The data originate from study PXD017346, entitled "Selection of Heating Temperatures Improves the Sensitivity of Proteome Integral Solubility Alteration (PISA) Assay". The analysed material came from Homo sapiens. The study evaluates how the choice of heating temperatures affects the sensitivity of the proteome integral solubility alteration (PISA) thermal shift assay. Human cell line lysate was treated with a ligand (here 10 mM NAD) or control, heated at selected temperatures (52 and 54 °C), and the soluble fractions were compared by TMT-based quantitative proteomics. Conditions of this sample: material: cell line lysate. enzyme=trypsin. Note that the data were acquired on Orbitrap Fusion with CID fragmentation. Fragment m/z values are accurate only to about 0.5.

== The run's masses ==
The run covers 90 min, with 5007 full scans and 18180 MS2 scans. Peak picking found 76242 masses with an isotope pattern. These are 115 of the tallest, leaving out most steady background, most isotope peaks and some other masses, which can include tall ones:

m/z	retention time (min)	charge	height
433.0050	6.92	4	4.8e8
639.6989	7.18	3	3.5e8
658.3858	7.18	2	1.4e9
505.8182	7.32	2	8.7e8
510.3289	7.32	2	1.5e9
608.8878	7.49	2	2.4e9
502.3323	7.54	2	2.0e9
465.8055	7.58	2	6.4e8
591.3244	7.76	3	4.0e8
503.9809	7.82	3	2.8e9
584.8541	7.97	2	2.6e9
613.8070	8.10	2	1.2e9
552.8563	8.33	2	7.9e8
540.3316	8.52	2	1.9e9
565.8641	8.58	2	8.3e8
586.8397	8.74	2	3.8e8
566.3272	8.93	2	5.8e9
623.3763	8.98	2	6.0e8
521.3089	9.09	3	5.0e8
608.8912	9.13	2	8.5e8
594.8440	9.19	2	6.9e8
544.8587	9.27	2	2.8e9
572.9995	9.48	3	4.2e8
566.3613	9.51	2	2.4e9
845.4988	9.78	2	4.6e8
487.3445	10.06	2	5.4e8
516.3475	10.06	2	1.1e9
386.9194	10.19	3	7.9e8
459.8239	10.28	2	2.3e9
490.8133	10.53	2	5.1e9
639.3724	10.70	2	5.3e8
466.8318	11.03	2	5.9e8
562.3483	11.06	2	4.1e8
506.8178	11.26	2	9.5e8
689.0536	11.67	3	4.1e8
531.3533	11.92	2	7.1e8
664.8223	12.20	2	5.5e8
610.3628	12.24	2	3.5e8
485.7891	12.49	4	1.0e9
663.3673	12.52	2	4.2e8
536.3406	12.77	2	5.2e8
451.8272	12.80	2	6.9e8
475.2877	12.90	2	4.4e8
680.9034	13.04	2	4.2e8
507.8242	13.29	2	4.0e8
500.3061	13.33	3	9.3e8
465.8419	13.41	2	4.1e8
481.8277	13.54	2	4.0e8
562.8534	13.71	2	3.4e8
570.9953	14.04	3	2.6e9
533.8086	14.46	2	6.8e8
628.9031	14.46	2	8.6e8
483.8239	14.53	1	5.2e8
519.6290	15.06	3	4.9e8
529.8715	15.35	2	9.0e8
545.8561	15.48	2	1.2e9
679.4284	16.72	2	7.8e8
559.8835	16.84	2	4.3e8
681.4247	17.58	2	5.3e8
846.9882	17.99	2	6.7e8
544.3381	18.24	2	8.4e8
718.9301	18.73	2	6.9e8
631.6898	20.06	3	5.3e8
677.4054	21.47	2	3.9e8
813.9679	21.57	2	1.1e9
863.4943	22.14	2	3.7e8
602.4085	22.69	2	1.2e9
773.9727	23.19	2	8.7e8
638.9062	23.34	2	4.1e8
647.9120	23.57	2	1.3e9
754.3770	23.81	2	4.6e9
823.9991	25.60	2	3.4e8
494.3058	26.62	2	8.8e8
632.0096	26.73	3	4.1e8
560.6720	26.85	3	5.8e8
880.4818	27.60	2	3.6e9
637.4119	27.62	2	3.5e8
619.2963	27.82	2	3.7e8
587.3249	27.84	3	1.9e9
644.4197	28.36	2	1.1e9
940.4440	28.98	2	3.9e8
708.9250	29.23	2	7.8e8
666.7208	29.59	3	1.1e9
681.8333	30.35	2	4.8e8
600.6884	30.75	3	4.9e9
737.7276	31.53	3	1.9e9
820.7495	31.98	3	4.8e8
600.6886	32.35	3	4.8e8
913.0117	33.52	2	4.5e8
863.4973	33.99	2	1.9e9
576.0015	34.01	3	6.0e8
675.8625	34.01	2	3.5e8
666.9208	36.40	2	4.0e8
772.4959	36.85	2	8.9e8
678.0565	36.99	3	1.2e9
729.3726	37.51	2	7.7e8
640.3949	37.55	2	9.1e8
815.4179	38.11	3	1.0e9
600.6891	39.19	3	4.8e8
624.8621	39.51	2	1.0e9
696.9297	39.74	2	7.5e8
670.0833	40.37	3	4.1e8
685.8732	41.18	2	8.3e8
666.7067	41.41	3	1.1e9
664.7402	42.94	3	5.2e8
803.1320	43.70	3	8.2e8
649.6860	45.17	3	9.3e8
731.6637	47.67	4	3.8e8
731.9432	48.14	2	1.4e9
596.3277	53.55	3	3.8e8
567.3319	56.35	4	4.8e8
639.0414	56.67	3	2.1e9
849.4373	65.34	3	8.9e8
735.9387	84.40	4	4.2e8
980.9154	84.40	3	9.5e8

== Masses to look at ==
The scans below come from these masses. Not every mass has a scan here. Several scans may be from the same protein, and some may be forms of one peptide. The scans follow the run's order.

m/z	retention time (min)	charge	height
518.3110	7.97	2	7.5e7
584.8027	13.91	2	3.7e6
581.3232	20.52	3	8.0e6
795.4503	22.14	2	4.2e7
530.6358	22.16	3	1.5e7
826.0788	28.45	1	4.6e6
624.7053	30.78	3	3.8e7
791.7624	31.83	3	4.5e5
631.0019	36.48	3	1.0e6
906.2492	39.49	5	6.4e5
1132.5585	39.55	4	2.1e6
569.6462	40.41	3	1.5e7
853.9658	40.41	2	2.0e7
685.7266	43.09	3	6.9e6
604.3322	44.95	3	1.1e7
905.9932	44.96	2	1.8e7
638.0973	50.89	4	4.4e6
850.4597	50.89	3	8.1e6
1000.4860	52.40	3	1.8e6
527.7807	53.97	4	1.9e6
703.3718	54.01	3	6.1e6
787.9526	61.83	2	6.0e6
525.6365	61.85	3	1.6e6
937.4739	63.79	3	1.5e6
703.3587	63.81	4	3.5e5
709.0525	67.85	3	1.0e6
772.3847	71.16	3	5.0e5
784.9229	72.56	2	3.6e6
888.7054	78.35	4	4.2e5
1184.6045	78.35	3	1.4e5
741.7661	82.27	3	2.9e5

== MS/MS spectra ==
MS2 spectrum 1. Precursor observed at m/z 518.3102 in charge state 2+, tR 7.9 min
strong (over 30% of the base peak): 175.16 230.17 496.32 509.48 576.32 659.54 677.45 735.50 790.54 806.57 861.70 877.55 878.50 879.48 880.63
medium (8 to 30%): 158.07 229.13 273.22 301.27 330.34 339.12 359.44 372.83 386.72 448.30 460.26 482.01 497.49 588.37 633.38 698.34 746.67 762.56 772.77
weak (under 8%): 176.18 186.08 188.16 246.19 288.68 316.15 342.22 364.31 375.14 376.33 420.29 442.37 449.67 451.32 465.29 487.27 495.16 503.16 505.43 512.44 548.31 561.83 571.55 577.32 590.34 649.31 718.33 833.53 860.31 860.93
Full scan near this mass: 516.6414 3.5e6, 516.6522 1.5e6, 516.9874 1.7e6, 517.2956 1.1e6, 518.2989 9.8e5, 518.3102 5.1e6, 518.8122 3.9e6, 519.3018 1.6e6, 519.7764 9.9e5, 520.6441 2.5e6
Assigned peaks: b6 at 861.70; b4 at 677.45; b5 at 790.54; y6 at 735.50; prec-H2O++ at 509.48; y1 at 175.16; b3 at 576.32; b1 at 301.27; b2 at 448.30; y2-NH3 at 229.13; y5 at 588.37; a1 at 273.22; y4 at 460.26; a5 at 762.56; y1-NH3 at 158.07; y3 or y6-H2O++ at 359.44; a6 at 833.53; a2 at 420.29; y3-NH3 at 342.22; y2 at 246.19; b3 iso1 at 577.32; a3 at 548.31; y4-H2O at 442.37
Plausible peptides:
  (+229.16)-AFQTIAR, 80%
  (+229.16)-AFQTLAR, 15%
Protein: Ras-related protein Rab-7a (RAB7A, P51149) (or a close relative)

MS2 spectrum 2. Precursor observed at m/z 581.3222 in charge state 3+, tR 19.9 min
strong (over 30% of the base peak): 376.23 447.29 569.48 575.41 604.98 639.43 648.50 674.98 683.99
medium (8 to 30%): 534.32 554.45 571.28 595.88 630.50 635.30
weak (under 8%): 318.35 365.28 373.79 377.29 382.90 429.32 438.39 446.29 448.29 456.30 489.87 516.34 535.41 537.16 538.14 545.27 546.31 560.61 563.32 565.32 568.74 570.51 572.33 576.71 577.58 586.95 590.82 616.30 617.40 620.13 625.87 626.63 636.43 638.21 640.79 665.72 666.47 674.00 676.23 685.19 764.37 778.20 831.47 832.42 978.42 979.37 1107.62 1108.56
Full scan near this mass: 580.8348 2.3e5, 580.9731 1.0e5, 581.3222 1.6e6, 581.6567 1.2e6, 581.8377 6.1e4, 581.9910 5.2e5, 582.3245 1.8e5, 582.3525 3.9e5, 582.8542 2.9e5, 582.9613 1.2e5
Assigned peaks: b10-H2O++ at 674.98; b9-H2O++ at 639.43; prec-H2O+++ at 575.41; y1 at 376.23; y2 at 447.29; b9++ at 648.50; b8++ at 604.98; b10++ at 683.99; b3 at 571.28; y3 at 534.32; b7++ at 554.45; y4 at 635.30; b8-H2O++ at 595.88; y2 iso1 at 448.29; y1 iso1 at 377.29; b5 at 831.47; b6++ at 489.87; b3 iso1 at 572.33; b7-H2O++ at 545.27; b7 at 1107.62; y6++ at 456.30; b6 at 978.42; y3 iso1 at 535.41; y2-H2O at 429.32; b5 iso1 at 832.42; b7 iso1 at 1108.56; y5 at 764.37; y4 iso1 at 636.43; b6 iso1 at 979.37
Plausible peptides:
  (+229.16)-NNIPYFETSAK(+229.16), 99%
Protein: Ras-related protein Rab-7a (RAB7A, P51149)

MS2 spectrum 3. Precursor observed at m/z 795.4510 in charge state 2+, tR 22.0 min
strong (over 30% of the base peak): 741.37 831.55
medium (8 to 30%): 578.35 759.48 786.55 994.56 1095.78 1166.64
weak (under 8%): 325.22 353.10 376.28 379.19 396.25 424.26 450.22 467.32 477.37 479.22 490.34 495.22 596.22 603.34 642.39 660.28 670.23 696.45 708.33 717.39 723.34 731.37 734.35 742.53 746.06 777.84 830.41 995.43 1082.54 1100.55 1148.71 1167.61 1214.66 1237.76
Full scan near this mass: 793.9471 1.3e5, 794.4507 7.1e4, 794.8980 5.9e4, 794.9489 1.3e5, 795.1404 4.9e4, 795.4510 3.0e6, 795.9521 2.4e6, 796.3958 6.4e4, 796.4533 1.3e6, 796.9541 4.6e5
Assigned peaks: y5 at 831.55; b8-H2O at 741.37; y7 at 1095.78; b8 at 759.48; y6 at 994.56; y8 at 1166.64; prec-H2O++ at 786.55; b7-H2O at 578.35; y9 at 1237.76; y2 at 490.34; b6 at 495.22; b5 at 424.26; y6 iso1 at 995.43; a5 at 396.25; b7 at 596.22; y1 at 376.28; b11 at 1100.55; b8-H2O iso1 at 742.53; a4 at 325.22; a8 at 731.37; y8 iso1 at 1167.61; a6 at 467.32; y3 at 603.34; b12 at 1214.66; b11-H2O at 1082.54
Plausible peptides:
  VGPVAATYPMLNK(+229.16), 99%
Protein: Inositol-3-phosphate synthase 1 (ISYNA1, Q9NPH2)

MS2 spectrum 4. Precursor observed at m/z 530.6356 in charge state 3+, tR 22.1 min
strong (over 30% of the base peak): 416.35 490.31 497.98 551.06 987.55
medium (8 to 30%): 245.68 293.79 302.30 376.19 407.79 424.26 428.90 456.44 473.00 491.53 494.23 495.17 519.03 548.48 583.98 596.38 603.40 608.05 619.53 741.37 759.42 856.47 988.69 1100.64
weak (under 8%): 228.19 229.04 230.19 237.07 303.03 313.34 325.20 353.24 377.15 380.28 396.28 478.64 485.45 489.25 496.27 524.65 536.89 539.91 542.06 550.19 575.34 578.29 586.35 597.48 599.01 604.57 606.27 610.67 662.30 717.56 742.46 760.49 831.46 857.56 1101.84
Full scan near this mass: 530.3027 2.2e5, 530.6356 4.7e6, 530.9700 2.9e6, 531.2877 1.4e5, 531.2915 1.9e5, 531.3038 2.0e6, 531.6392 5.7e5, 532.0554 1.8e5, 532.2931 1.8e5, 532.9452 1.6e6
Same neutral mass as scan 3, at another charge and at about the same time. Recurring here: that scan's b6, b7, b8, b11, y1, y2, y3 and y5.
Assigned peaks: y2 at 490.31; y5++ at 416.35; b11++ at 551.06; b10 at 987.55; y6++ at 497.98; b8 at 759.42; y3 at 603.40; y1 at 376.19; y3++ at 302.30; b6 at 495.17; b10 iso1 at 988.69; b9++ at 428.90; y7++ at 548.48; y8++ at 583.98; b12++ at 608.05; y9++ at 619.53; b7 at 596.38; b9 at 856.47; b5 at 424.26; b8-H2O at 741.37; b10++ at 494.23; y2++ at 245.68; b11 at 1100.64; b7-H2O at 578.29; y3-NH3 at 586.35; b4 at 353.24; b8 iso1 at 760.49; b6 iso1 at 496.27; y3 iso1 at 604.57; b11 iso1 at 1101.84; y1 iso1 at 377.15; b7 iso1 at 597.48; y5 at 831.46; a4 at 325.20; b9 iso1 at 857.56; b8-H2O iso1 at 742.46; a5 at 396.28
Plausible peptides:
  VGPVAATYPMLNK(+229.16), 99%
Protein: Inositol-3-phosphate synthase 1 (ISYNA1, Q9NPH2)

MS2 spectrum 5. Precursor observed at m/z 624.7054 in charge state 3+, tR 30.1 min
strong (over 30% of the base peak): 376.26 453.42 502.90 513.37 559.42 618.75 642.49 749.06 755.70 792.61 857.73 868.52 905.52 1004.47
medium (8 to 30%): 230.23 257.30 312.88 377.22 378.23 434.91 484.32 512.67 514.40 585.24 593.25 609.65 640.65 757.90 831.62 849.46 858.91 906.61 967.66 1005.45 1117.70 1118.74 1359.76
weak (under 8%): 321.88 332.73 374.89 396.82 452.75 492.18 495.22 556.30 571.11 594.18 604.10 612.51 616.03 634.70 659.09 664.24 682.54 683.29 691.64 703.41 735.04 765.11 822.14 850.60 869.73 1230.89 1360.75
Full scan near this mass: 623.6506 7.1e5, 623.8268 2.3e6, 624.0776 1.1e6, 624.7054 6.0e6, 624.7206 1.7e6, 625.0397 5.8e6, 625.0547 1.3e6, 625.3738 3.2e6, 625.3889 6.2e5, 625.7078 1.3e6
Assigned peaks: b7++ at 502.90; y2 at 513.37; b5 at 792.61; b6++ at 453.42; y4 at 755.70; y1 at 376.26; y3 at 642.49; b6 at 905.52; b7 at 1004.47; prec-H2O+++ at 618.75; y5 at 868.52; b11++ at 749.06; b8++ at 559.42; y2++ at 257.30; b3 at 593.25; b8 at 1117.70; y4++ at 378.23; y5++ at 434.91; b7 iso1 at 1005.45; y9++ at 640.65; b6 iso1 at 906.61; y2 iso1 at 514.40; b10 at 1359.76; b8 iso1 at 1118.74; y6 at 967.66; y6++ at 484.32; y1 iso1 at 377.22; b9 at 1230.89; b9++ at 616.03; b10 iso1 at 1360.75; b4 at 664.24; y3++ at 321.88; b3 iso1 at 594.18
Plausible peptides:
  (+229.16)-TFDAQIVIIEHK(+229.16), 99%
Protein: Eukaryotic peptide chain release factor GTP-binding subunit ERF3A (GSPT1, P15170)

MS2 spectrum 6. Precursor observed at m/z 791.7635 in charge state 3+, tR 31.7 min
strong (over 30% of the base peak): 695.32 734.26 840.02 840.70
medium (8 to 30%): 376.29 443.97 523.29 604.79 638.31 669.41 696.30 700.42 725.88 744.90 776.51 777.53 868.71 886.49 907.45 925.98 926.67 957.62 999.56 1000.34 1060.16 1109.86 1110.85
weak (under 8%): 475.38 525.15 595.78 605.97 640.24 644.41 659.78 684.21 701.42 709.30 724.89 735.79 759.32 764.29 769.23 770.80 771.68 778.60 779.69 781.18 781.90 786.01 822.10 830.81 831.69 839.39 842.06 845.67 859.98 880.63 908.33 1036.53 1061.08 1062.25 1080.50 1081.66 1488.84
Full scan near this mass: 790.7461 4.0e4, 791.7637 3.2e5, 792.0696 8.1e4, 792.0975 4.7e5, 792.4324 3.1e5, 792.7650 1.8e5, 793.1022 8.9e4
Assigned peaks: b11++ at 734.26; y4 at 695.32; b13++ at 840.02; y2 at 523.29; b14++ at 868.71; y4 iso1 at 696.30; y3 at 638.31; b16++ at 999.56; b15++ at 925.98; y1 at 376.29; b9++ at 604.79; b10++ at 669.41; y6 at 907.45; b4 at 684.21; b11-H2O++ at 724.89; b8 at 1080.50; y13++ at 845.67; b9-H2O++ at 595.78; y7 at 1036.53; b8 iso1 at 1081.66; y6 iso1 at 908.33
Plausible peptides:
  (+229.16)-ESHTPVSIQEEIVGDFK(+229.16), 99%
Protein: Nucleosome-remodeling factor subunit BPTF (BPTF, Q12830)

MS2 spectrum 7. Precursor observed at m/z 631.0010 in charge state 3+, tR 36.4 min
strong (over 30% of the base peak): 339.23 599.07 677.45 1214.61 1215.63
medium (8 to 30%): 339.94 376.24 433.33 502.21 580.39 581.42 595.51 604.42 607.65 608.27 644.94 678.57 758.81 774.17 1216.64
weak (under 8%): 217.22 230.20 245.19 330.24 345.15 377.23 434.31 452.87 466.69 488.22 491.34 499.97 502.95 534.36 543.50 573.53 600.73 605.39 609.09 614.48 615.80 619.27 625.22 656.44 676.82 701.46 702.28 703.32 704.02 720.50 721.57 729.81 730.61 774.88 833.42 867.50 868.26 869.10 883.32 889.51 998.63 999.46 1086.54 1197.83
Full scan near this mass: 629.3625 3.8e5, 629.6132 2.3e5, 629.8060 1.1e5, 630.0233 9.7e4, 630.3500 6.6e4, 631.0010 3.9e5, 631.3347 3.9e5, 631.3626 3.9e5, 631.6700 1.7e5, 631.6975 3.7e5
Assigned peaks: y4++ at 339.23; y4 at 677.45; b8-H2O++ at 599.07; b8 at 1214.61; b8 iso1 at 1215.63; y4 iso1 at 678.57; y2 at 433.33; b8++ at 608.27; b11++ at 758.81; y3 at 580.39; y1 at 376.24; b4 at 720.50; b7++ at 543.50; b6 at 998.63; y2 iso1 at 434.31; b10++ at 729.81; y2++ at 217.22; b7-H2O++ at 534.36; b6++ at 499.97; y11++ at 774.88; y1 iso1 at 377.23; b4 iso1 at 721.57; b9++ at 656.44
Plausible peptides:
  (+229.16)-LTFEYDSEPFGK(+229.16), 99%
Protein: Cryptochrome-2 (CRY2, Q49AN0)

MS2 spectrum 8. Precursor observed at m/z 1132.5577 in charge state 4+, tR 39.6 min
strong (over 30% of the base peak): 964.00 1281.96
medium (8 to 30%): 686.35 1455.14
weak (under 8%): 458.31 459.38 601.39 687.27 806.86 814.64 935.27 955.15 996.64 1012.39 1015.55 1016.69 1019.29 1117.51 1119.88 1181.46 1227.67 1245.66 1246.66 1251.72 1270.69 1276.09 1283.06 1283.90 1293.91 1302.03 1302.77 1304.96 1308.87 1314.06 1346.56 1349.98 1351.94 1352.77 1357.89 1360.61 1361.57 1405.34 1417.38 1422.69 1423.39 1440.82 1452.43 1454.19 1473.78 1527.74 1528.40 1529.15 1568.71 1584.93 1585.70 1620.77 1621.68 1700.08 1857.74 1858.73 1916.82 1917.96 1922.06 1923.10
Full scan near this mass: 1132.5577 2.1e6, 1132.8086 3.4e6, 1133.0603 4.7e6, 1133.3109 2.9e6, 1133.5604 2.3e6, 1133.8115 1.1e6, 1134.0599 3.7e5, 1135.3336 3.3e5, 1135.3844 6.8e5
Assigned peaks: b13++ at 964.00; y6 at 686.35; y4 at 458.31; b20++ at 1361.57; y6 iso1 at 687.27; b22++ at 1454.19; y12 at 1360.61; b17++ at 1181.46; y14 at 1620.77; y7 at 814.64; b3 at 601.39; b23++ at 1527.74; y14 iso1 at 1621.68; y4 iso1 at 459.38
Plausible peptides:
  (+229.16)-QNEPGLQTEDVQK(+229.16)PPLQMDNSVFLDDDSNQPMPVSR, 99%
Protein: UPF0688 protein C1orf174 (C1orf174, Q8IYL3)

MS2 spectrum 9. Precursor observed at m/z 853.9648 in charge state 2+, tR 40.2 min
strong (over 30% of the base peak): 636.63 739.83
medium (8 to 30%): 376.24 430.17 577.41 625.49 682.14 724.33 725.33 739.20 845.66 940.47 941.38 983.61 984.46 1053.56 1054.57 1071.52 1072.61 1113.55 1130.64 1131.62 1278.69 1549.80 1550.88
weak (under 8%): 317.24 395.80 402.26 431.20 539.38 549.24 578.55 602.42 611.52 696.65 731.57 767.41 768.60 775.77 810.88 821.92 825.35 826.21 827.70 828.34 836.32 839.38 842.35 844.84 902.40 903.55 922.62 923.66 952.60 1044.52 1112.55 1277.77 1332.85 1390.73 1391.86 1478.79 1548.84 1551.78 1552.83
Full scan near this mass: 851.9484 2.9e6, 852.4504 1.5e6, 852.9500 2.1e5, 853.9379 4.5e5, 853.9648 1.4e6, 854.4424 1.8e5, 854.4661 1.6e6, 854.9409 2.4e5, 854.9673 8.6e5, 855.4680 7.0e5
Assigned peaks: y3 at 636.63; b3 at 577.41; b7 at 1071.52; b4 at 724.33; b6 at 940.47; y1 at 376.24; b7-H2O at 1053.56; y7 at 1130.64; y6 at 983.61; b2 at 430.17; y6 iso1 at 984.46; y7-NH3 at 1113.55; y4 at 767.41; b1 at 317.24; y8 at 1277.77; y2 at 539.38; a2 at 402.26; a3 at 549.24; y7-H2O at 1112.55; b6-H2O at 922.62; y9 at 1390.73; b3 iso1 at 578.55
Plausible peptides:
  (+229.16)-SIFFESMPYK(+229.16), 99%
Protein: Serine hydroxymethyltransferase, mitochondrial (SHMT2, P34897) (or a close relative)

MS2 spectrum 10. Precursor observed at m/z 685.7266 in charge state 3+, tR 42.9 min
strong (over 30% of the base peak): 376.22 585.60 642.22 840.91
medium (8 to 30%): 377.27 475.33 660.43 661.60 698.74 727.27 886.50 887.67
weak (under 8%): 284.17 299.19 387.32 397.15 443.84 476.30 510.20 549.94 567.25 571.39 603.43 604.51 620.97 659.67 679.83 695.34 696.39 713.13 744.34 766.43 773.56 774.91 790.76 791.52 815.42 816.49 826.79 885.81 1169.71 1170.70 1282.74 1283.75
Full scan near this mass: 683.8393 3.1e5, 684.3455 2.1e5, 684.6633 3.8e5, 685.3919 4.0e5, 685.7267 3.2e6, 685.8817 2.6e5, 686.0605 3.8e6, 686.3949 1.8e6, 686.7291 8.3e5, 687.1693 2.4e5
Assigned peaks: b15++ at 840.91; y1 at 376.22; b11++ at 642.22; y9++ or b10++ at 585.60; y4 at 660.43; b12++ at 698.74; b7 at 886.50; y2 at 475.33; b13++ or b5-NH3 at 727.27; y4 iso1 at 661.60; b7 iso1 at 887.67; y1 iso1 at 377.27; y3 at 603.43; y5 at 773.56; y2 iso1 at 476.30; b6 at 815.42; b11 at 1282.74; b11 iso1 at 1283.75; y3 iso1 at 604.51; b6 iso1 at 816.49
Plausible peptides:
  (+229.16)-AAEGWAAPDALLGQVK(+229.16), 99%
Protein: Neurogenic locus notch homolog protein 1 (NOTCH1, P46531)

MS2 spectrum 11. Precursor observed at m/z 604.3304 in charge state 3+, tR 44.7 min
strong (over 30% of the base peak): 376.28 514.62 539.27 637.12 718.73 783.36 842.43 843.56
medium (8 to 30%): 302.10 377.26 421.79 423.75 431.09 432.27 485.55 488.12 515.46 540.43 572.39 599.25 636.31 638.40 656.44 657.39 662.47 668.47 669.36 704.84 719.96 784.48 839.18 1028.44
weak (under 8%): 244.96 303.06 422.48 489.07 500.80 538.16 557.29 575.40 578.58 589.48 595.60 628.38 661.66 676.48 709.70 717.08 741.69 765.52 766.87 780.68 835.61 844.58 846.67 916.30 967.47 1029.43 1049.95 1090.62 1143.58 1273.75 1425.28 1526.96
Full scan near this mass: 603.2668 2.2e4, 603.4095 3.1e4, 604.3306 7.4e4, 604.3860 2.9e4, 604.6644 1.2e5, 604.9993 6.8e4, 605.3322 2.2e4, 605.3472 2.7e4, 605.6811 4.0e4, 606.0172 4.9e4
Assigned peaks: b9++ at 718.73; y1 at 376.28; b8++ at 637.12; b5 at 842.43; y2 at 539.27; b6++ at 514.62; b5 iso1 at 843.56; y4 at 783.36; b4 at 656.44; y5++ at 485.55; y2 iso1 at 540.43; y3 at 668.47; y1 iso1 at 377.26; b6 at 1028.44; y4 iso1 at 784.48; b7++ at 572.39; b4-H2O at 638.40; b5++ at 421.79; b4 iso1 at 657.39; y3 iso1 at 669.36; b3 at 557.29; b6 iso1 at 1029.43; y9++ at 741.69; b7 at 1143.58
Plausible peptides:
  (+229.16)-VVEVWWDEYK(+229.16), 99%
Protein: N-acetylgalactosaminyltransferase 7 (GALNT7, Q86SF2)

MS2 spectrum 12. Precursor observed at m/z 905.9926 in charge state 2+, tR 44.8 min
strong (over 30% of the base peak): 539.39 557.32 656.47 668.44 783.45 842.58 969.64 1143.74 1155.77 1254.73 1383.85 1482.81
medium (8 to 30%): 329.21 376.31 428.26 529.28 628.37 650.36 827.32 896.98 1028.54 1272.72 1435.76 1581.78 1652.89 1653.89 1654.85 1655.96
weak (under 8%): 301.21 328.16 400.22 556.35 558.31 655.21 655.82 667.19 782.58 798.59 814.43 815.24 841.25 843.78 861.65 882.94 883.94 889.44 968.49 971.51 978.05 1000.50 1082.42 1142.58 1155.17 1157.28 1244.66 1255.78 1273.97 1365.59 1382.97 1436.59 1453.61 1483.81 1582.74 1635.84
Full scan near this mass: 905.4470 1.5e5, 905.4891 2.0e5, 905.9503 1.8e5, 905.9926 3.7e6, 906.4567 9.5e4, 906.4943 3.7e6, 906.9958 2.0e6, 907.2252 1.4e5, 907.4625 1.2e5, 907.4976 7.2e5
The same neutral mass as scan 11, at another charge and at about the same time. Shared peaks include scan 11's b4, b5, b6, b7, y1, y2, y3 and y4.
Assigned peaks: y6 at 1155.77; b7 at 1143.74; y3 at 668.44; b3 at 557.32; b4 at 656.47; y5 at 969.64; y9 at 1482.81; y7 at 1254.73; b5 at 842.58; y8 at 1383.85; y4 at 783.45; y2 at 539.39; b8 at 1272.72; b1 at 329.21; b2 at 428.26; b6 at 1028.54; y1 at 376.31; b9 at 1435.76; y3-H2O at 650.36; a3 at 529.28; prec-H2O++ at 896.98; a1 at 301.21; y9 iso1 at 1483.81; b9 iso1 at 1436.59; b3 iso1 at 558.31; a2 at 400.22; y7 iso1 at 1255.78; a8 at 1244.66
Plausible peptides:
  (+229.16)-VVEVWWDEYK(+229.16), 99%
Protein: N-acetylgalactosaminyltransferase 7 (GALNT7, Q86SF2)

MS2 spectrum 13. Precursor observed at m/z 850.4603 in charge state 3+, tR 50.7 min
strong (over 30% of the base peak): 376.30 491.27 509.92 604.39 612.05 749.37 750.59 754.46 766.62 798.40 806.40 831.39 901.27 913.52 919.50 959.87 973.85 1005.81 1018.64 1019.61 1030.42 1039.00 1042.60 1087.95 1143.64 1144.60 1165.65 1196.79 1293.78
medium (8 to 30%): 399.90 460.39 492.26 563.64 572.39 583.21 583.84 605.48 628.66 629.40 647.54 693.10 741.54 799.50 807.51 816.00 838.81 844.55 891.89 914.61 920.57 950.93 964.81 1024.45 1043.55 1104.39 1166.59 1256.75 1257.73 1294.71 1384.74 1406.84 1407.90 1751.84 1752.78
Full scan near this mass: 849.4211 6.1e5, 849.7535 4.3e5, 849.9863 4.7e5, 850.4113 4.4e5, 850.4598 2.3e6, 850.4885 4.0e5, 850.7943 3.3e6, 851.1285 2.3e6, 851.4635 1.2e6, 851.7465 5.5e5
Assigned peaks: b17++ at 973.85; b19++ at 1087.95; b8 at 1018.64; y3 at 604.39; y2 at 491.27; b7 at 919.50; b18++ at 1030.42; y1 at 376.30; b5 at 749.37; y8 at 1143.64; b10++ at 612.05; y15++ at 901.27; y5 at 798.40; b8 iso1 at 1019.61; y6 at 913.52; y7 at 1042.60; y12++ at 766.62; b6 at 806.40; b13++ at 754.46; y8 iso1 at 1144.60; b11 at 1293.78; b9 at 1165.65; b7 iso1 at 920.57; y8++ at 572.39; prec-H2O+++ at 844.55; y11++ at 693.10; y4 at 741.54; y19++ at 1104.39; y5++ at 399.90; y5 iso1 at 799.50; y7 iso1 at 1043.55; b11 iso1 at 1294.71; y9 at 1256.75; b11++ at 647.54; b7++ at 460.39; y11 at 1384.74; b15 iso1 at 1752.78; y7-H2O at 1024.45; b6 iso1 at 807.51; b9 iso1 at 1166.59; y2 iso1 at 492.26; y6 iso1 at 914.61; y13++ at 816.00; b12 at 1406.84; y3 iso1 at 605.48; y9 iso1 at 1257.73; b15 at 1751.84
Plausible peptides:
  (+229.16)-LYGADGLVFGALTEDGHIDK(+229.16), 99%
Protein: Copper homeostasis protein cutC homolog (CUTC, Q9NTM9)

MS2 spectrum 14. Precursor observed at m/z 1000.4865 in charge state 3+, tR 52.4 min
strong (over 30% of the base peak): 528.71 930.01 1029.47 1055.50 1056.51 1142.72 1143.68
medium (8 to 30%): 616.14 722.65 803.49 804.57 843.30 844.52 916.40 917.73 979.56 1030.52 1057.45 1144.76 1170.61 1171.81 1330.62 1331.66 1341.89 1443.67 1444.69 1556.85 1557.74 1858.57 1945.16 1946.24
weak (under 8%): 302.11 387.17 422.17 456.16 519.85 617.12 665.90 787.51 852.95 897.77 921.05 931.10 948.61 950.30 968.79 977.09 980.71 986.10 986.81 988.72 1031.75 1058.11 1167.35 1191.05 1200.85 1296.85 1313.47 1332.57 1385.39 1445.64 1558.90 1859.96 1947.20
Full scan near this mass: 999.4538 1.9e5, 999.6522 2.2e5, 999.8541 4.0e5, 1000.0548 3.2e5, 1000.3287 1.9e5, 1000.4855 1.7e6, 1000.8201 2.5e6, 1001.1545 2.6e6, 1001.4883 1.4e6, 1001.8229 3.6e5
Assigned peaks: b8 at 1142.72; b8 iso1 at 1143.68; y9++ at 528.71; y9 at 1055.50; b7 at 1029.47; y9 iso1 at 1056.51; b7 iso1 at 1030.52; b6 at 916.40; y12 or b11 at 1443.67; y11 at 1330.62; y11 iso1 at 1331.66; y7 at 843.30; y10 at 1170.61; y12++ or b11++ at 722.65; b15 at 1945.16; y5 at 616.14; b12 or y13 at 1556.85; y17++ at 986.10; y11++ at 665.90; y4 at 456.16; b5 at 787.51; b10 at 1296.85; y11-NH3 at 1313.47; y17-H2O++ at 977.09; y7++ at 422.17; y3-NH3 at 302.11
Plausible peptides:
  (+229.16)-GIEEEEILPGFILC(+57.02)DPN(+0.98)NLC(+57.02)HSGR, 90%
  (+229.16)-GIEEEEILPGFILC(+57.02)DPNN(+0.98)LC(+57.02)HSGR, 5%
Protein: Eukaryotic peptide chain release factor GTP-binding subunit ERF3A (GSPT1, P15170)

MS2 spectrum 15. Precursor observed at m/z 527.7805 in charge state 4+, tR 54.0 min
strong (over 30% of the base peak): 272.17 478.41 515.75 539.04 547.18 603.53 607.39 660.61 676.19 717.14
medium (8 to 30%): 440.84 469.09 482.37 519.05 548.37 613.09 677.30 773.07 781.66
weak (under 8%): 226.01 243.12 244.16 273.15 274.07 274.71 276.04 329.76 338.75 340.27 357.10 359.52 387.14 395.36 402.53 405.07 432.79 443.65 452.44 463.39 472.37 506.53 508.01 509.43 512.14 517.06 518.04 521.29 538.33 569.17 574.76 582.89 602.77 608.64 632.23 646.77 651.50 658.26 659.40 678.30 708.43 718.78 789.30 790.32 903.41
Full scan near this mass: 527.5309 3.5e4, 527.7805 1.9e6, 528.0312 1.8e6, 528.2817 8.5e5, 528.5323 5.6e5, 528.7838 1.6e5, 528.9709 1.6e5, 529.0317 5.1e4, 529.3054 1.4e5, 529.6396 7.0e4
Assigned peaks: b10++ at 660.61; y5 at 676.19; y4 at 547.18; b9++ or y15+++ at 603.53; b8++ at 539.04; y2 at 272.17; b11++ at 717.14; b7++ at 482.37; b12++ at 781.66; y4 iso1 at 548.37; y5 iso1 at 677.30; y3 at 387.14; y5++ at 338.75; b6++ at 432.79; y6++ at 395.36; y6 at 789.30; y5-H2O at 658.26; y7 at 903.41; y5-H2O iso1 at 659.40; y6 iso1 at 790.32
Plausible peptides:
  (+229.16)-AHLLAEVIENLEC(+57.02)DPR, 99%
Protein: m7GpppX diphosphatase (DCPS, Q96C86)

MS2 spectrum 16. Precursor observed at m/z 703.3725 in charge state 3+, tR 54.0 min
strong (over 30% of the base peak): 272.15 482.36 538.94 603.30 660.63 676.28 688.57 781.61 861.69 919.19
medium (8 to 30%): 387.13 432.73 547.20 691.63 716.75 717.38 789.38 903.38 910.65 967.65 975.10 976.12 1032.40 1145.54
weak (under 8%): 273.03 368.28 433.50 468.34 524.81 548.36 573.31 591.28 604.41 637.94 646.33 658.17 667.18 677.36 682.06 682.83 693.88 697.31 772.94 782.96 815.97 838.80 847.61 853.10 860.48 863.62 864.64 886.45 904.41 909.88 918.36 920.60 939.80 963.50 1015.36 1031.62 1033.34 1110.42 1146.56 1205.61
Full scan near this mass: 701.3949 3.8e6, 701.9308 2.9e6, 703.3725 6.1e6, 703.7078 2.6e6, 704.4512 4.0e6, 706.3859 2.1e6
Same neutral mass as scan 15, at another charge and at about the same time. The peaks in common include scan 15's b11++, b12++, y2, y3, y4, y5, y6 and y7.
Assigned peaks: b14++ at 919.19; b13++ at 861.69; b9++ at 603.30; b7++ at 482.36; b12++ at 781.61; b10++ at 660.63; y2 at 272.15; y5 at 676.28; b8++ at 538.94; b11++ at 716.75; b6++ at 432.73; y4 at 547.20; y7 at 903.38; y8 at 1032.40; y3 at 387.13; y6 at 789.38; y9 at 1145.54; b15++ at 967.65; y8-NH3 at 1015.36; y8 iso1 at 1033.34; b7 at 963.50; y5 iso1 at 677.36; y9 iso1 at 1146.56; b5++ at 368.28; y4 iso1 at 548.36; y9++ at 573.31; b4-H2O at 646.33; b6 at 864.64; y7-NH3 at 886.45; y5-H2O at 658.17; b9 at 1205.61
Plausible peptides:
  (+229.16)-AHLLAEVIENLEC(+57.02)DPR, 99%
Protein: m7GpppX diphosphatase (DCPS, Q96C86)

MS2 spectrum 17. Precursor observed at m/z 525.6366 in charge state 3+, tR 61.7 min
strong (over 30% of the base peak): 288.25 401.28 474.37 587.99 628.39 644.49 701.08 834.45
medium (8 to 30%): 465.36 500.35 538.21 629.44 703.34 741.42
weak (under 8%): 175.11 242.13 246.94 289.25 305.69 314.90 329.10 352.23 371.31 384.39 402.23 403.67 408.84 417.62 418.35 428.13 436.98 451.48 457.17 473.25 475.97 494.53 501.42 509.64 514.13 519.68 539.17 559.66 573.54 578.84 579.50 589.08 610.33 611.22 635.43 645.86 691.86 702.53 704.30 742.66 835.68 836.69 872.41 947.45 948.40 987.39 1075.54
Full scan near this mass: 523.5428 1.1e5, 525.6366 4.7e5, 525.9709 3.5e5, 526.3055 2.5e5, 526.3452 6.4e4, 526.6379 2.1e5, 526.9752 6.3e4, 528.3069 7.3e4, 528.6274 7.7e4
Assigned peaks: b8++ at 587.99; b9++ at 644.49; b6++ at 474.37; b5 at 834.45; y5 at 628.39; y3 at 401.28; b10++ at 701.08; y2 at 288.25; y4 at 500.35; b7++ at 538.21; y5 iso1 at 629.44; b4 at 703.34; b6-H2O++ at 465.36; y6 at 741.42; y6++ at 371.31; b5++ at 417.62; b6 at 947.45; y1 at 175.11; y3 iso1 at 402.23; y4 iso1 at 501.42; y5++ at 314.90; b4 iso1 at 704.30; b2 at 457.17; b8-H2O++ at 578.84; b5-H2O++ at 408.84; y7++ at 436.98; b6 iso1 at 948.40; b9-H2O++ at 635.43; b7 at 1075.54
Plausible peptides:
  (+229.16)-VQMDMLQVLLR, 99%
Protein: DNA polymerase delta catalytic subunit (POLD1, P28340)

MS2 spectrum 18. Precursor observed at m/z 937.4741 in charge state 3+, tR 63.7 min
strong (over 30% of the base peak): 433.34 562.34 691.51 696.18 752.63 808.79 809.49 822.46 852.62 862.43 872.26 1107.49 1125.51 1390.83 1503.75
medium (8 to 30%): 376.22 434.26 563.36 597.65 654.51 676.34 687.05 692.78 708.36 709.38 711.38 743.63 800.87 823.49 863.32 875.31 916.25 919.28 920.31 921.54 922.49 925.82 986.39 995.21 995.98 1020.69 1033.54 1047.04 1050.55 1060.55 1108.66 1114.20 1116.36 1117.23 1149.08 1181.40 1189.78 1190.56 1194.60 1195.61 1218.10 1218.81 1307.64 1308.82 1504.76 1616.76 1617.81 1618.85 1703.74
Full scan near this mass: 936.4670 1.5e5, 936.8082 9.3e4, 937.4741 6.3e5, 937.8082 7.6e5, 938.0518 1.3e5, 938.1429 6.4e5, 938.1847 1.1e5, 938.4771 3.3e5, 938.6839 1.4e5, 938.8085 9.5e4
Assigned peaks: b11++ at 752.63; b10++ at 696.18; y4 at 691.51; y2 at 433.34; y3 at 562.34; b14-H2O++ at 872.26; b11 at 1503.75; y5 at 822.46; b18++ at 1125.51; y8 at 1107.49; b13++ at 852.62; b5 at 862.43; b12++ at 808.79; b12 iso1 at 1617.81; y1 at 376.22; b11 iso1 at 1504.76; b16++ at 995.21; y9 at 1194.60; b12 at 1616.76; b20++ at 1218.10; b4 at 676.34; y8 iso1 at 1108.66; b17++ at 1060.55; b19++ at 1189.78; y9 iso1 at 1195.61; y10 at 1307.64; y5 iso1 at 823.49; b13 at 1703.74; y2 iso1 at 434.26; b5 iso1 at 863.32; y11++ at 711.38; y7 at 1050.55; y3 iso1 at 563.36; y10++ at 654.51; b10-H2O++ at 687.05; b7 at 1033.54; b11-H2O++ at 743.63; y10 iso1 at 1308.82
Plausible peptides:
  (+229.16)-LADFWGNNNEILSGLDMEEGK(+229.16), 99%
Protein: Transport and Golgi organization protein 2 homolog (TANGO2, Q6ICL3)

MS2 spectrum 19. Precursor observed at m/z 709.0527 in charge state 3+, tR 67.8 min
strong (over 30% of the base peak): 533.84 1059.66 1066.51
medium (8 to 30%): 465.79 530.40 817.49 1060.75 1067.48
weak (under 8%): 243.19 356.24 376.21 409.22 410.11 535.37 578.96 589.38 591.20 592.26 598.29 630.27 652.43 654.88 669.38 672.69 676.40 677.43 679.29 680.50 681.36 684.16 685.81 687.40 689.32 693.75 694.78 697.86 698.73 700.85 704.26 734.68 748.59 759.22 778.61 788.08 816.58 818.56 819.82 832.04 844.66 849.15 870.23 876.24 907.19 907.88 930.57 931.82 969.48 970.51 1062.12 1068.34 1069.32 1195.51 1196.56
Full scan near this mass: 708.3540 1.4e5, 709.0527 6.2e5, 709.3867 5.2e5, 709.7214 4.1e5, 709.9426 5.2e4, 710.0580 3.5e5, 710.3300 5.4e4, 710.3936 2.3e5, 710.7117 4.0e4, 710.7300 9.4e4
Assigned peaks: y8++ at 533.84; y8 at 1066.51; b7 at 1059.66; b5 at 817.49; b6++ at 465.79; b7++ at 530.40; y8 iso1 at 1067.48; b7 iso1 at 1060.75; b3 at 591.20; b5++ at 409.22; b5 iso1 at 818.56; b6 at 930.57; y10++ at 654.88; y9 at 1195.51; y7 at 969.48; b4 at 704.26; b3 iso1 at 592.26; y9 iso1 at 1196.56; y7 iso1 at 970.51
Plausible peptides:
  (+229.16)-FDVILLEPPLEEYYR, 99%
Protein: N(6)-adenosine-methyltransferase non-catalytic subunit METTL14 (METTL14, Q9HCE5)

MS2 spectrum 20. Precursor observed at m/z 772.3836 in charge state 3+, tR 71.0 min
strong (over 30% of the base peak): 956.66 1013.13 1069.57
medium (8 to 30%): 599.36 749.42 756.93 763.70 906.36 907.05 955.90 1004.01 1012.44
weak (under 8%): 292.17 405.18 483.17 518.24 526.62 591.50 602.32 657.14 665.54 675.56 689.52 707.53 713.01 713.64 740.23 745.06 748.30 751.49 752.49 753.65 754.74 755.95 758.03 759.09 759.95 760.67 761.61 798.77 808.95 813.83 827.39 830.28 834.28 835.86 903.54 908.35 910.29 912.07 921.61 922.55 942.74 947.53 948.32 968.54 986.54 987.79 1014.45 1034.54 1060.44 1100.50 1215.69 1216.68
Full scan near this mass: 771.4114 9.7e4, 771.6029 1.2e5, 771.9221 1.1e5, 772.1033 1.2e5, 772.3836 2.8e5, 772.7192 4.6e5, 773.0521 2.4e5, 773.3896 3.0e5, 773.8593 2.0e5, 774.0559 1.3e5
Assigned peaks: b16++ at 1012.44; b15++ at 955.90; b14++ at 906.36; b11++ at 749.42; y9 at 986.54; y3 at 405.18; y2 at 292.17; y10 at 1100.50; b8 at 1215.69; b7-H2O at 1034.54; y6 at 689.52
Plausible peptides:
  (+229.16)-FPVFNMSYNPAENAVLLC(+57.02), 90%
Protein: Coatomer subunit alpha (COPA, P53621)

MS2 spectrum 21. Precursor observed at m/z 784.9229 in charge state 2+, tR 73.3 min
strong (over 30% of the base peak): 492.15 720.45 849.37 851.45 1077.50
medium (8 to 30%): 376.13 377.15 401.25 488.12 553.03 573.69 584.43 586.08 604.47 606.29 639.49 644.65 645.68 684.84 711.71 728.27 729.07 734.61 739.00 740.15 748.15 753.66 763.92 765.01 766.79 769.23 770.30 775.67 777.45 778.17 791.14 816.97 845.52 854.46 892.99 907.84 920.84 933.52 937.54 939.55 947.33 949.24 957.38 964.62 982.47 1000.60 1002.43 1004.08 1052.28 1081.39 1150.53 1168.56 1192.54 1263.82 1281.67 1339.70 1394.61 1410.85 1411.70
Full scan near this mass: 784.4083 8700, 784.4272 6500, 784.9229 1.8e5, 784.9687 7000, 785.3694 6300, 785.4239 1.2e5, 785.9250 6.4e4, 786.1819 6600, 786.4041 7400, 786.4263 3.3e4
Assigned peaks: y7 at 849.37; b4 at 720.45; y9 at 1077.50; b2 at 492.15; b5 at 851.45; b6 at 982.47; b1 at 377.15; y10 at 1192.54; b8-H2O at 1150.53; y4 at 488.12; y3 at 401.25; b10 at 1394.61; b9 at 1281.67; b7 at 1081.39; b8 at 1168.56
Plausible peptides:
  (+229.16)-FDIDMMVSLLR, 99%
Protein: Mitochondrial assembly of ribosomal large subunit protein 1 (MALSU1, Q96EH3)

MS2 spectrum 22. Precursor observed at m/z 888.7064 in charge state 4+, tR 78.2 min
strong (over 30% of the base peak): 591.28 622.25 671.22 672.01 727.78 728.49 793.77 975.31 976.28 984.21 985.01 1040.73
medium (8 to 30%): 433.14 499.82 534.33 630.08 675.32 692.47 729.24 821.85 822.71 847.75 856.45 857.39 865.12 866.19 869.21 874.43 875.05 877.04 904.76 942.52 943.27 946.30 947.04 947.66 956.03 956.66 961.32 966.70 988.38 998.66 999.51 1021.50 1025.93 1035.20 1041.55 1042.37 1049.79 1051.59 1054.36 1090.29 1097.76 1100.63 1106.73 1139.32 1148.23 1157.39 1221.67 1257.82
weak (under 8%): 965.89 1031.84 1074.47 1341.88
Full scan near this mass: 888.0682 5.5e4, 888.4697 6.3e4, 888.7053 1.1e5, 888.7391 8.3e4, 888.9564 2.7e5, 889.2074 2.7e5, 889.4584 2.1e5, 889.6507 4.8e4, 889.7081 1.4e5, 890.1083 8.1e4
Assigned peaks: y16++ at 984.21; b16++ or y8 at 1040.73; y4 at 591.28; y2 at 433.14; y5 at 692.47; b4 at 675.32; y17++ at 1049.79; y3 at 534.33; b7 at 998.66; b10 at 1341.88
Plausible peptides:
  (+229.16)-SVVC(+57.02)PILDEVIMGYNC(+57.02)TIFAYGQTGTGK(+229.16), 90%
Protein: Kinesin-like protein KIF11 (KIF11, P52732)

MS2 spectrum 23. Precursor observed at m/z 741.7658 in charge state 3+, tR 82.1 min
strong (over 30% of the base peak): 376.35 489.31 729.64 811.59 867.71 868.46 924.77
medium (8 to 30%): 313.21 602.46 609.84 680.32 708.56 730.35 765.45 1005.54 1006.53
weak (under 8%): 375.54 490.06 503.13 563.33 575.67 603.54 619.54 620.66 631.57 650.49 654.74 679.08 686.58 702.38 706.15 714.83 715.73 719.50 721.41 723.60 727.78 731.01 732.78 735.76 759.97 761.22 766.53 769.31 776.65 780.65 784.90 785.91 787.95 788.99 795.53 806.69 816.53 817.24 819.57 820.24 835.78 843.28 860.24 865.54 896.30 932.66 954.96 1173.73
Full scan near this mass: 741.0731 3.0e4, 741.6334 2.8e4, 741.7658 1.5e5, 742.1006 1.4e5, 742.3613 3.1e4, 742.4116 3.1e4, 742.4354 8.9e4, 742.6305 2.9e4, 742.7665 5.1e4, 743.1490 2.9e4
Assigned peaks: b14++ at 924.77; b13++ at 868.46; y1 at 376.35; b11++ at 729.64; b12++ at 811.59; y2 at 489.31; b10++ at 680.32; b7 at 1005.54; y4 at 765.45; y3 at 602.46; b7 iso1 at 1006.53; y8++ at 609.84; y10++ at 731.01; y3 iso1 at 603.54; b9 at 1173.73
Plausible peptides:
  (+229.16)-FTDVAEIPAWVYLLK(+229.16), 99%
Protein: Volume-regulated anion channel subunit LRRC8D (LRRC8D, Q7L1W4)

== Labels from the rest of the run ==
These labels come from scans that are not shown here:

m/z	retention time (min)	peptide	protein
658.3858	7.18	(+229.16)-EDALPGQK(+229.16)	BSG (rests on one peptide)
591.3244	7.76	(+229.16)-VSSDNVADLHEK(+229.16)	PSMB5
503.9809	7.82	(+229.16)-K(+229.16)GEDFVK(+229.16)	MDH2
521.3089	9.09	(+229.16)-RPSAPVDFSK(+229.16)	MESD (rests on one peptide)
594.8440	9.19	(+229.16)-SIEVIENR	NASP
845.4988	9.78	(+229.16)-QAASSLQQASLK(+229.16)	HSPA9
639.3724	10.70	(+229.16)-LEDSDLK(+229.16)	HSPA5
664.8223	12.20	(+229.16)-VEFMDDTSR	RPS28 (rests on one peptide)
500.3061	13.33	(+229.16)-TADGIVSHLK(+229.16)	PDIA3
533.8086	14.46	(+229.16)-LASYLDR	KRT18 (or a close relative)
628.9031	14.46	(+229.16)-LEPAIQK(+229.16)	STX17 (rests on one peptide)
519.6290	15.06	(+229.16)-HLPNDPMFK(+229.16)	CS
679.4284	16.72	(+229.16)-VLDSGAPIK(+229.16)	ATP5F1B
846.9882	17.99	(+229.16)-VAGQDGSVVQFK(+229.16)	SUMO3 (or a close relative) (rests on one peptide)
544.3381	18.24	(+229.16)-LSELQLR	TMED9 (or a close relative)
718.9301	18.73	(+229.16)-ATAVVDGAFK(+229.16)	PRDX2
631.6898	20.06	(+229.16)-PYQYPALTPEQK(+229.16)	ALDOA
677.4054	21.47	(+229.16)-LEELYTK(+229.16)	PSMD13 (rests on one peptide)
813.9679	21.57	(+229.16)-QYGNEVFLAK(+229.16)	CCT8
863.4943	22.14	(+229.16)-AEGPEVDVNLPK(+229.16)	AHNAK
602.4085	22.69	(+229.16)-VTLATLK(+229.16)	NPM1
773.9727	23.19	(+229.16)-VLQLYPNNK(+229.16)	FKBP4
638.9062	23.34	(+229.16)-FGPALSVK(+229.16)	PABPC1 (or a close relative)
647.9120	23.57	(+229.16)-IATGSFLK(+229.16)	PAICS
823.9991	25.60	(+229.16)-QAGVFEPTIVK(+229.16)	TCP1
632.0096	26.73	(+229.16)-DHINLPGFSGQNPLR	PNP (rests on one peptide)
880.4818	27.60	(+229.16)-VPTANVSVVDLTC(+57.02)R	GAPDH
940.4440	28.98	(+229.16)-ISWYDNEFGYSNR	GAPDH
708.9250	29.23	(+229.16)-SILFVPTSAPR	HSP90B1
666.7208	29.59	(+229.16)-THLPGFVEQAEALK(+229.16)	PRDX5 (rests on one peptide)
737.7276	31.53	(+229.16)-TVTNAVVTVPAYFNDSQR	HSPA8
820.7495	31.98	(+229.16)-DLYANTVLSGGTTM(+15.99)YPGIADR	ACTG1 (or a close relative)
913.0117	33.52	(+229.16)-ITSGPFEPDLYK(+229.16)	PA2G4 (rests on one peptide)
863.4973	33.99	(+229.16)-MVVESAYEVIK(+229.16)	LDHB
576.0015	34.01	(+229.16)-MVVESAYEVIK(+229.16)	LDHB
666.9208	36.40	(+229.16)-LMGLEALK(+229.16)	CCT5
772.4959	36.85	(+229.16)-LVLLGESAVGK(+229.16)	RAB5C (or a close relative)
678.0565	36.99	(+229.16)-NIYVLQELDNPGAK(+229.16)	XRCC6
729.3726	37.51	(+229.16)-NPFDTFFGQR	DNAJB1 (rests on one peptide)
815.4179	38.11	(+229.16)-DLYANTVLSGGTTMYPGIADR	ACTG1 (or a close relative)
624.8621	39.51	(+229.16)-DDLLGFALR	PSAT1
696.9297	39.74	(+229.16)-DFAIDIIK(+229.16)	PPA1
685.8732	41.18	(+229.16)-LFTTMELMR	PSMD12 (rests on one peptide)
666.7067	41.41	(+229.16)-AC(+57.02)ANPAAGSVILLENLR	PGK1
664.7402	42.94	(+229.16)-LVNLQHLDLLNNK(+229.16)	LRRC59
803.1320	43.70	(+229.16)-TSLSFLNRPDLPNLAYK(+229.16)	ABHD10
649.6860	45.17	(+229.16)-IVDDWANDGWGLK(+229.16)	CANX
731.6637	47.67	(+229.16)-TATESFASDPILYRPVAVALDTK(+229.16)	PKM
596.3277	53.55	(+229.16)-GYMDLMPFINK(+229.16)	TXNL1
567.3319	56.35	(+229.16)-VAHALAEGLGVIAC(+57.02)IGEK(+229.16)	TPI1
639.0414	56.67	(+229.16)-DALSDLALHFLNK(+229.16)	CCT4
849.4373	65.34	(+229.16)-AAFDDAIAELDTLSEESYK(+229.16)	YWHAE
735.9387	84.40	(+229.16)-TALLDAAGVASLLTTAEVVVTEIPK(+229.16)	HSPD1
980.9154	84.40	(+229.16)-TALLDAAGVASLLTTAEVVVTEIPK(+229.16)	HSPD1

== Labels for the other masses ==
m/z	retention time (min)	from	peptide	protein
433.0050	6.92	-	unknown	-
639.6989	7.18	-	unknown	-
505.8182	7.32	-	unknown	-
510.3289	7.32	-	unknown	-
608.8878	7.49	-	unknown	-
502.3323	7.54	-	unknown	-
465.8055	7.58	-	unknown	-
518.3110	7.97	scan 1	(+229.16)-AFQTIAR (I or L uncertain)	RAB7A (or a close relative)
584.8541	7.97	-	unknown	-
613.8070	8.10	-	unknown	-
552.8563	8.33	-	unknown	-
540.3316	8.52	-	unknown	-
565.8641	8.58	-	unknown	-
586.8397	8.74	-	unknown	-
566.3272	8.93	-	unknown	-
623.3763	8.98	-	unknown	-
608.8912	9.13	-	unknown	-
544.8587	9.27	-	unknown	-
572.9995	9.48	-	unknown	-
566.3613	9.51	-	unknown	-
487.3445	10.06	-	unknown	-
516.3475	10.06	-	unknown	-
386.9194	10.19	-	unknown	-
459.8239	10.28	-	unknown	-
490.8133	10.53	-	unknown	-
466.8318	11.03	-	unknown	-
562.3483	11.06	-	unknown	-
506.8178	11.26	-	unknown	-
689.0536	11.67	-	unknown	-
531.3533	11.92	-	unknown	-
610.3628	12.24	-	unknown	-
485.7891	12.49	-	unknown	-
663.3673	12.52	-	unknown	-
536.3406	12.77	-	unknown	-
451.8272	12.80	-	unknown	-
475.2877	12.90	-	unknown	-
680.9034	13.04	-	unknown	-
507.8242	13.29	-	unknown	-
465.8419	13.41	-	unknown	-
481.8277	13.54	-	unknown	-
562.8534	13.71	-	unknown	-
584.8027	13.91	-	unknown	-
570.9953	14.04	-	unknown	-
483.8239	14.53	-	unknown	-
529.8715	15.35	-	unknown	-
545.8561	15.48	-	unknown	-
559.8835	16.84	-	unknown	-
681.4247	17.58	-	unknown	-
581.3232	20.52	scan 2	(+229.16)-NNIPYFETSAK(+229.16)	RAB7A
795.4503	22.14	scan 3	VGPVAATYPMLNK(+229.16)	ISYNA1
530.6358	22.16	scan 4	VGPVAATYPMLNK(+229.16)	ISYNA1
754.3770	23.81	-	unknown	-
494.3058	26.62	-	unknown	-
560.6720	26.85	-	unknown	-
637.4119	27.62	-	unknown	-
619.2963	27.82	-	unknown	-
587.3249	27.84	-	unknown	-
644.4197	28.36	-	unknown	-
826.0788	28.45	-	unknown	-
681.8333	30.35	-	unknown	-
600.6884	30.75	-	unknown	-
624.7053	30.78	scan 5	(+229.16)-TFDAQIVIIEHK(+229.16)	GSPT1
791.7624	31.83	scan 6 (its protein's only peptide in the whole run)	(+229.16)-ESHTPVSIQEEIVGDFK(+229.16)	BPTF (rests on one peptide)
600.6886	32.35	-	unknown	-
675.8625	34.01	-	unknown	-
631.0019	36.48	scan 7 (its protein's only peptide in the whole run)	(+229.16)-LTFEYDSEPFGK(+229.16)	CRY2 (rests on one peptide)
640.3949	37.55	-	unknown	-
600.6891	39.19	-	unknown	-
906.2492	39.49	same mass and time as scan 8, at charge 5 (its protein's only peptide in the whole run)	(+229.16)-QNEPGLQTEDVQK(+229.16)PPLQMDNSVFLDDDSNQPMPVSR	C1orf174 (rests on one peptide)
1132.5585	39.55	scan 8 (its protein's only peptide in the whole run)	(+229.16)-QNEPGLQTEDVQK(+229.16)PPLQMDNSVFLDDDSNQPMPVSR	C1orf174 (rests on one peptide)
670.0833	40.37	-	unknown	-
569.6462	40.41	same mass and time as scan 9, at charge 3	(+229.16)-SIFFESMPYK(+229.16)	SHMT2 (or a close relative)
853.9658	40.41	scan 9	(+229.16)-SIFFESMPYK(+229.16)	SHMT2 (or a close relative)
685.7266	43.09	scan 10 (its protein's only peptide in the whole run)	(+229.16)-AAEGWAAPDALLGQVK(+229.16)	NOTCH1 (rests on one peptide)
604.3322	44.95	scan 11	(+229.16)-VVEVWWDEYK(+229.16)	GALNT7
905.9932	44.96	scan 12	(+229.16)-VVEVWWDEYK(+229.16)	GALNT7
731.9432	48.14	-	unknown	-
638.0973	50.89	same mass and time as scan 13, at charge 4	(+229.16)-LYGADGLVFGALTEDGHIDK(+229.16)	CUTC
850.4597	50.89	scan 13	(+229.16)-LYGADGLVFGALTEDGHIDK(+229.16)	CUTC
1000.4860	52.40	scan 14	(+229.16)-GIEEEEILPGFILC(+57.02)DPN(+0.98)NLC(+57.02)HSGR (site uncertain)	GSPT1
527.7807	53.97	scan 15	(+229.16)-AHLLAEVIENLEC(+57.02)DPR	DCPS
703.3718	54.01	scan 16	(+229.16)-AHLLAEVIENLEC(+57.02)DPR	DCPS
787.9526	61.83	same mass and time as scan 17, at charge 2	(+229.16)-VQMDMLQVLLR	POLD1
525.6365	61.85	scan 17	(+229.16)-VQMDMLQVLLR	POLD1
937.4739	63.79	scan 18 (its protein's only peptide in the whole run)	(+229.16)-LADFWGNNNEILSGLDMEEGK(+229.16)	TANGO2 (rests on one peptide)
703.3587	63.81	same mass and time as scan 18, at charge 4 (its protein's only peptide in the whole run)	(+229.16)-LADFWGNNNEILSGLDMEEGK(+229.16)	TANGO2 (rests on one peptide)
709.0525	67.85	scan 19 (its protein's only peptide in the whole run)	(+229.16)-FDVILLEPPLEEYYR	METTL14 (rests on one peptide)
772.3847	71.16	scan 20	(+229.16)-FPVFNMSYNPAENAVLLC(+57.02)	COPA
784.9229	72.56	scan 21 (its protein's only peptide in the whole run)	(+229.16)-FDIDMMVSLLR	MALSU1 (rests on one peptide)
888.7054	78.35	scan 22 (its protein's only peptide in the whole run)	(+229.16)-SVVC(+57.02)PILDEVIMGYNC(+57.02)TIFAYGQTGTGK(+229.16)	KIF11 (rests on one peptide)
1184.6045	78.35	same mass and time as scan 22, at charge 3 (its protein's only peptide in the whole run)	(+229.16)-SVVC(+57.02)PILDEVIMGYNC(+57.02)TIFAYGQTGTGK(+229.16)	KIF11 (rests on one peptide)
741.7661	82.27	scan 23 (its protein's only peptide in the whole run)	(+229.16)-FTDVAEIPAWVYLLK(+229.16)	LRRC8D (rests on one peptide)

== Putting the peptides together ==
- Scans 1 and 2: 2 peptides of Ras-related protein Rab-7a (RAB7A, P51149). These scans cover residues 147-157 and 165-171 of its 207 residues. 1 of the peptides could also come from a close relative.
- Scans 5 and 14: 2 peptides of Eukaryotic peptide chain release factor GTP-binding subunit ERF3A (GSPT1, P15170). These scans cover residues 368-403 of its 499 residues.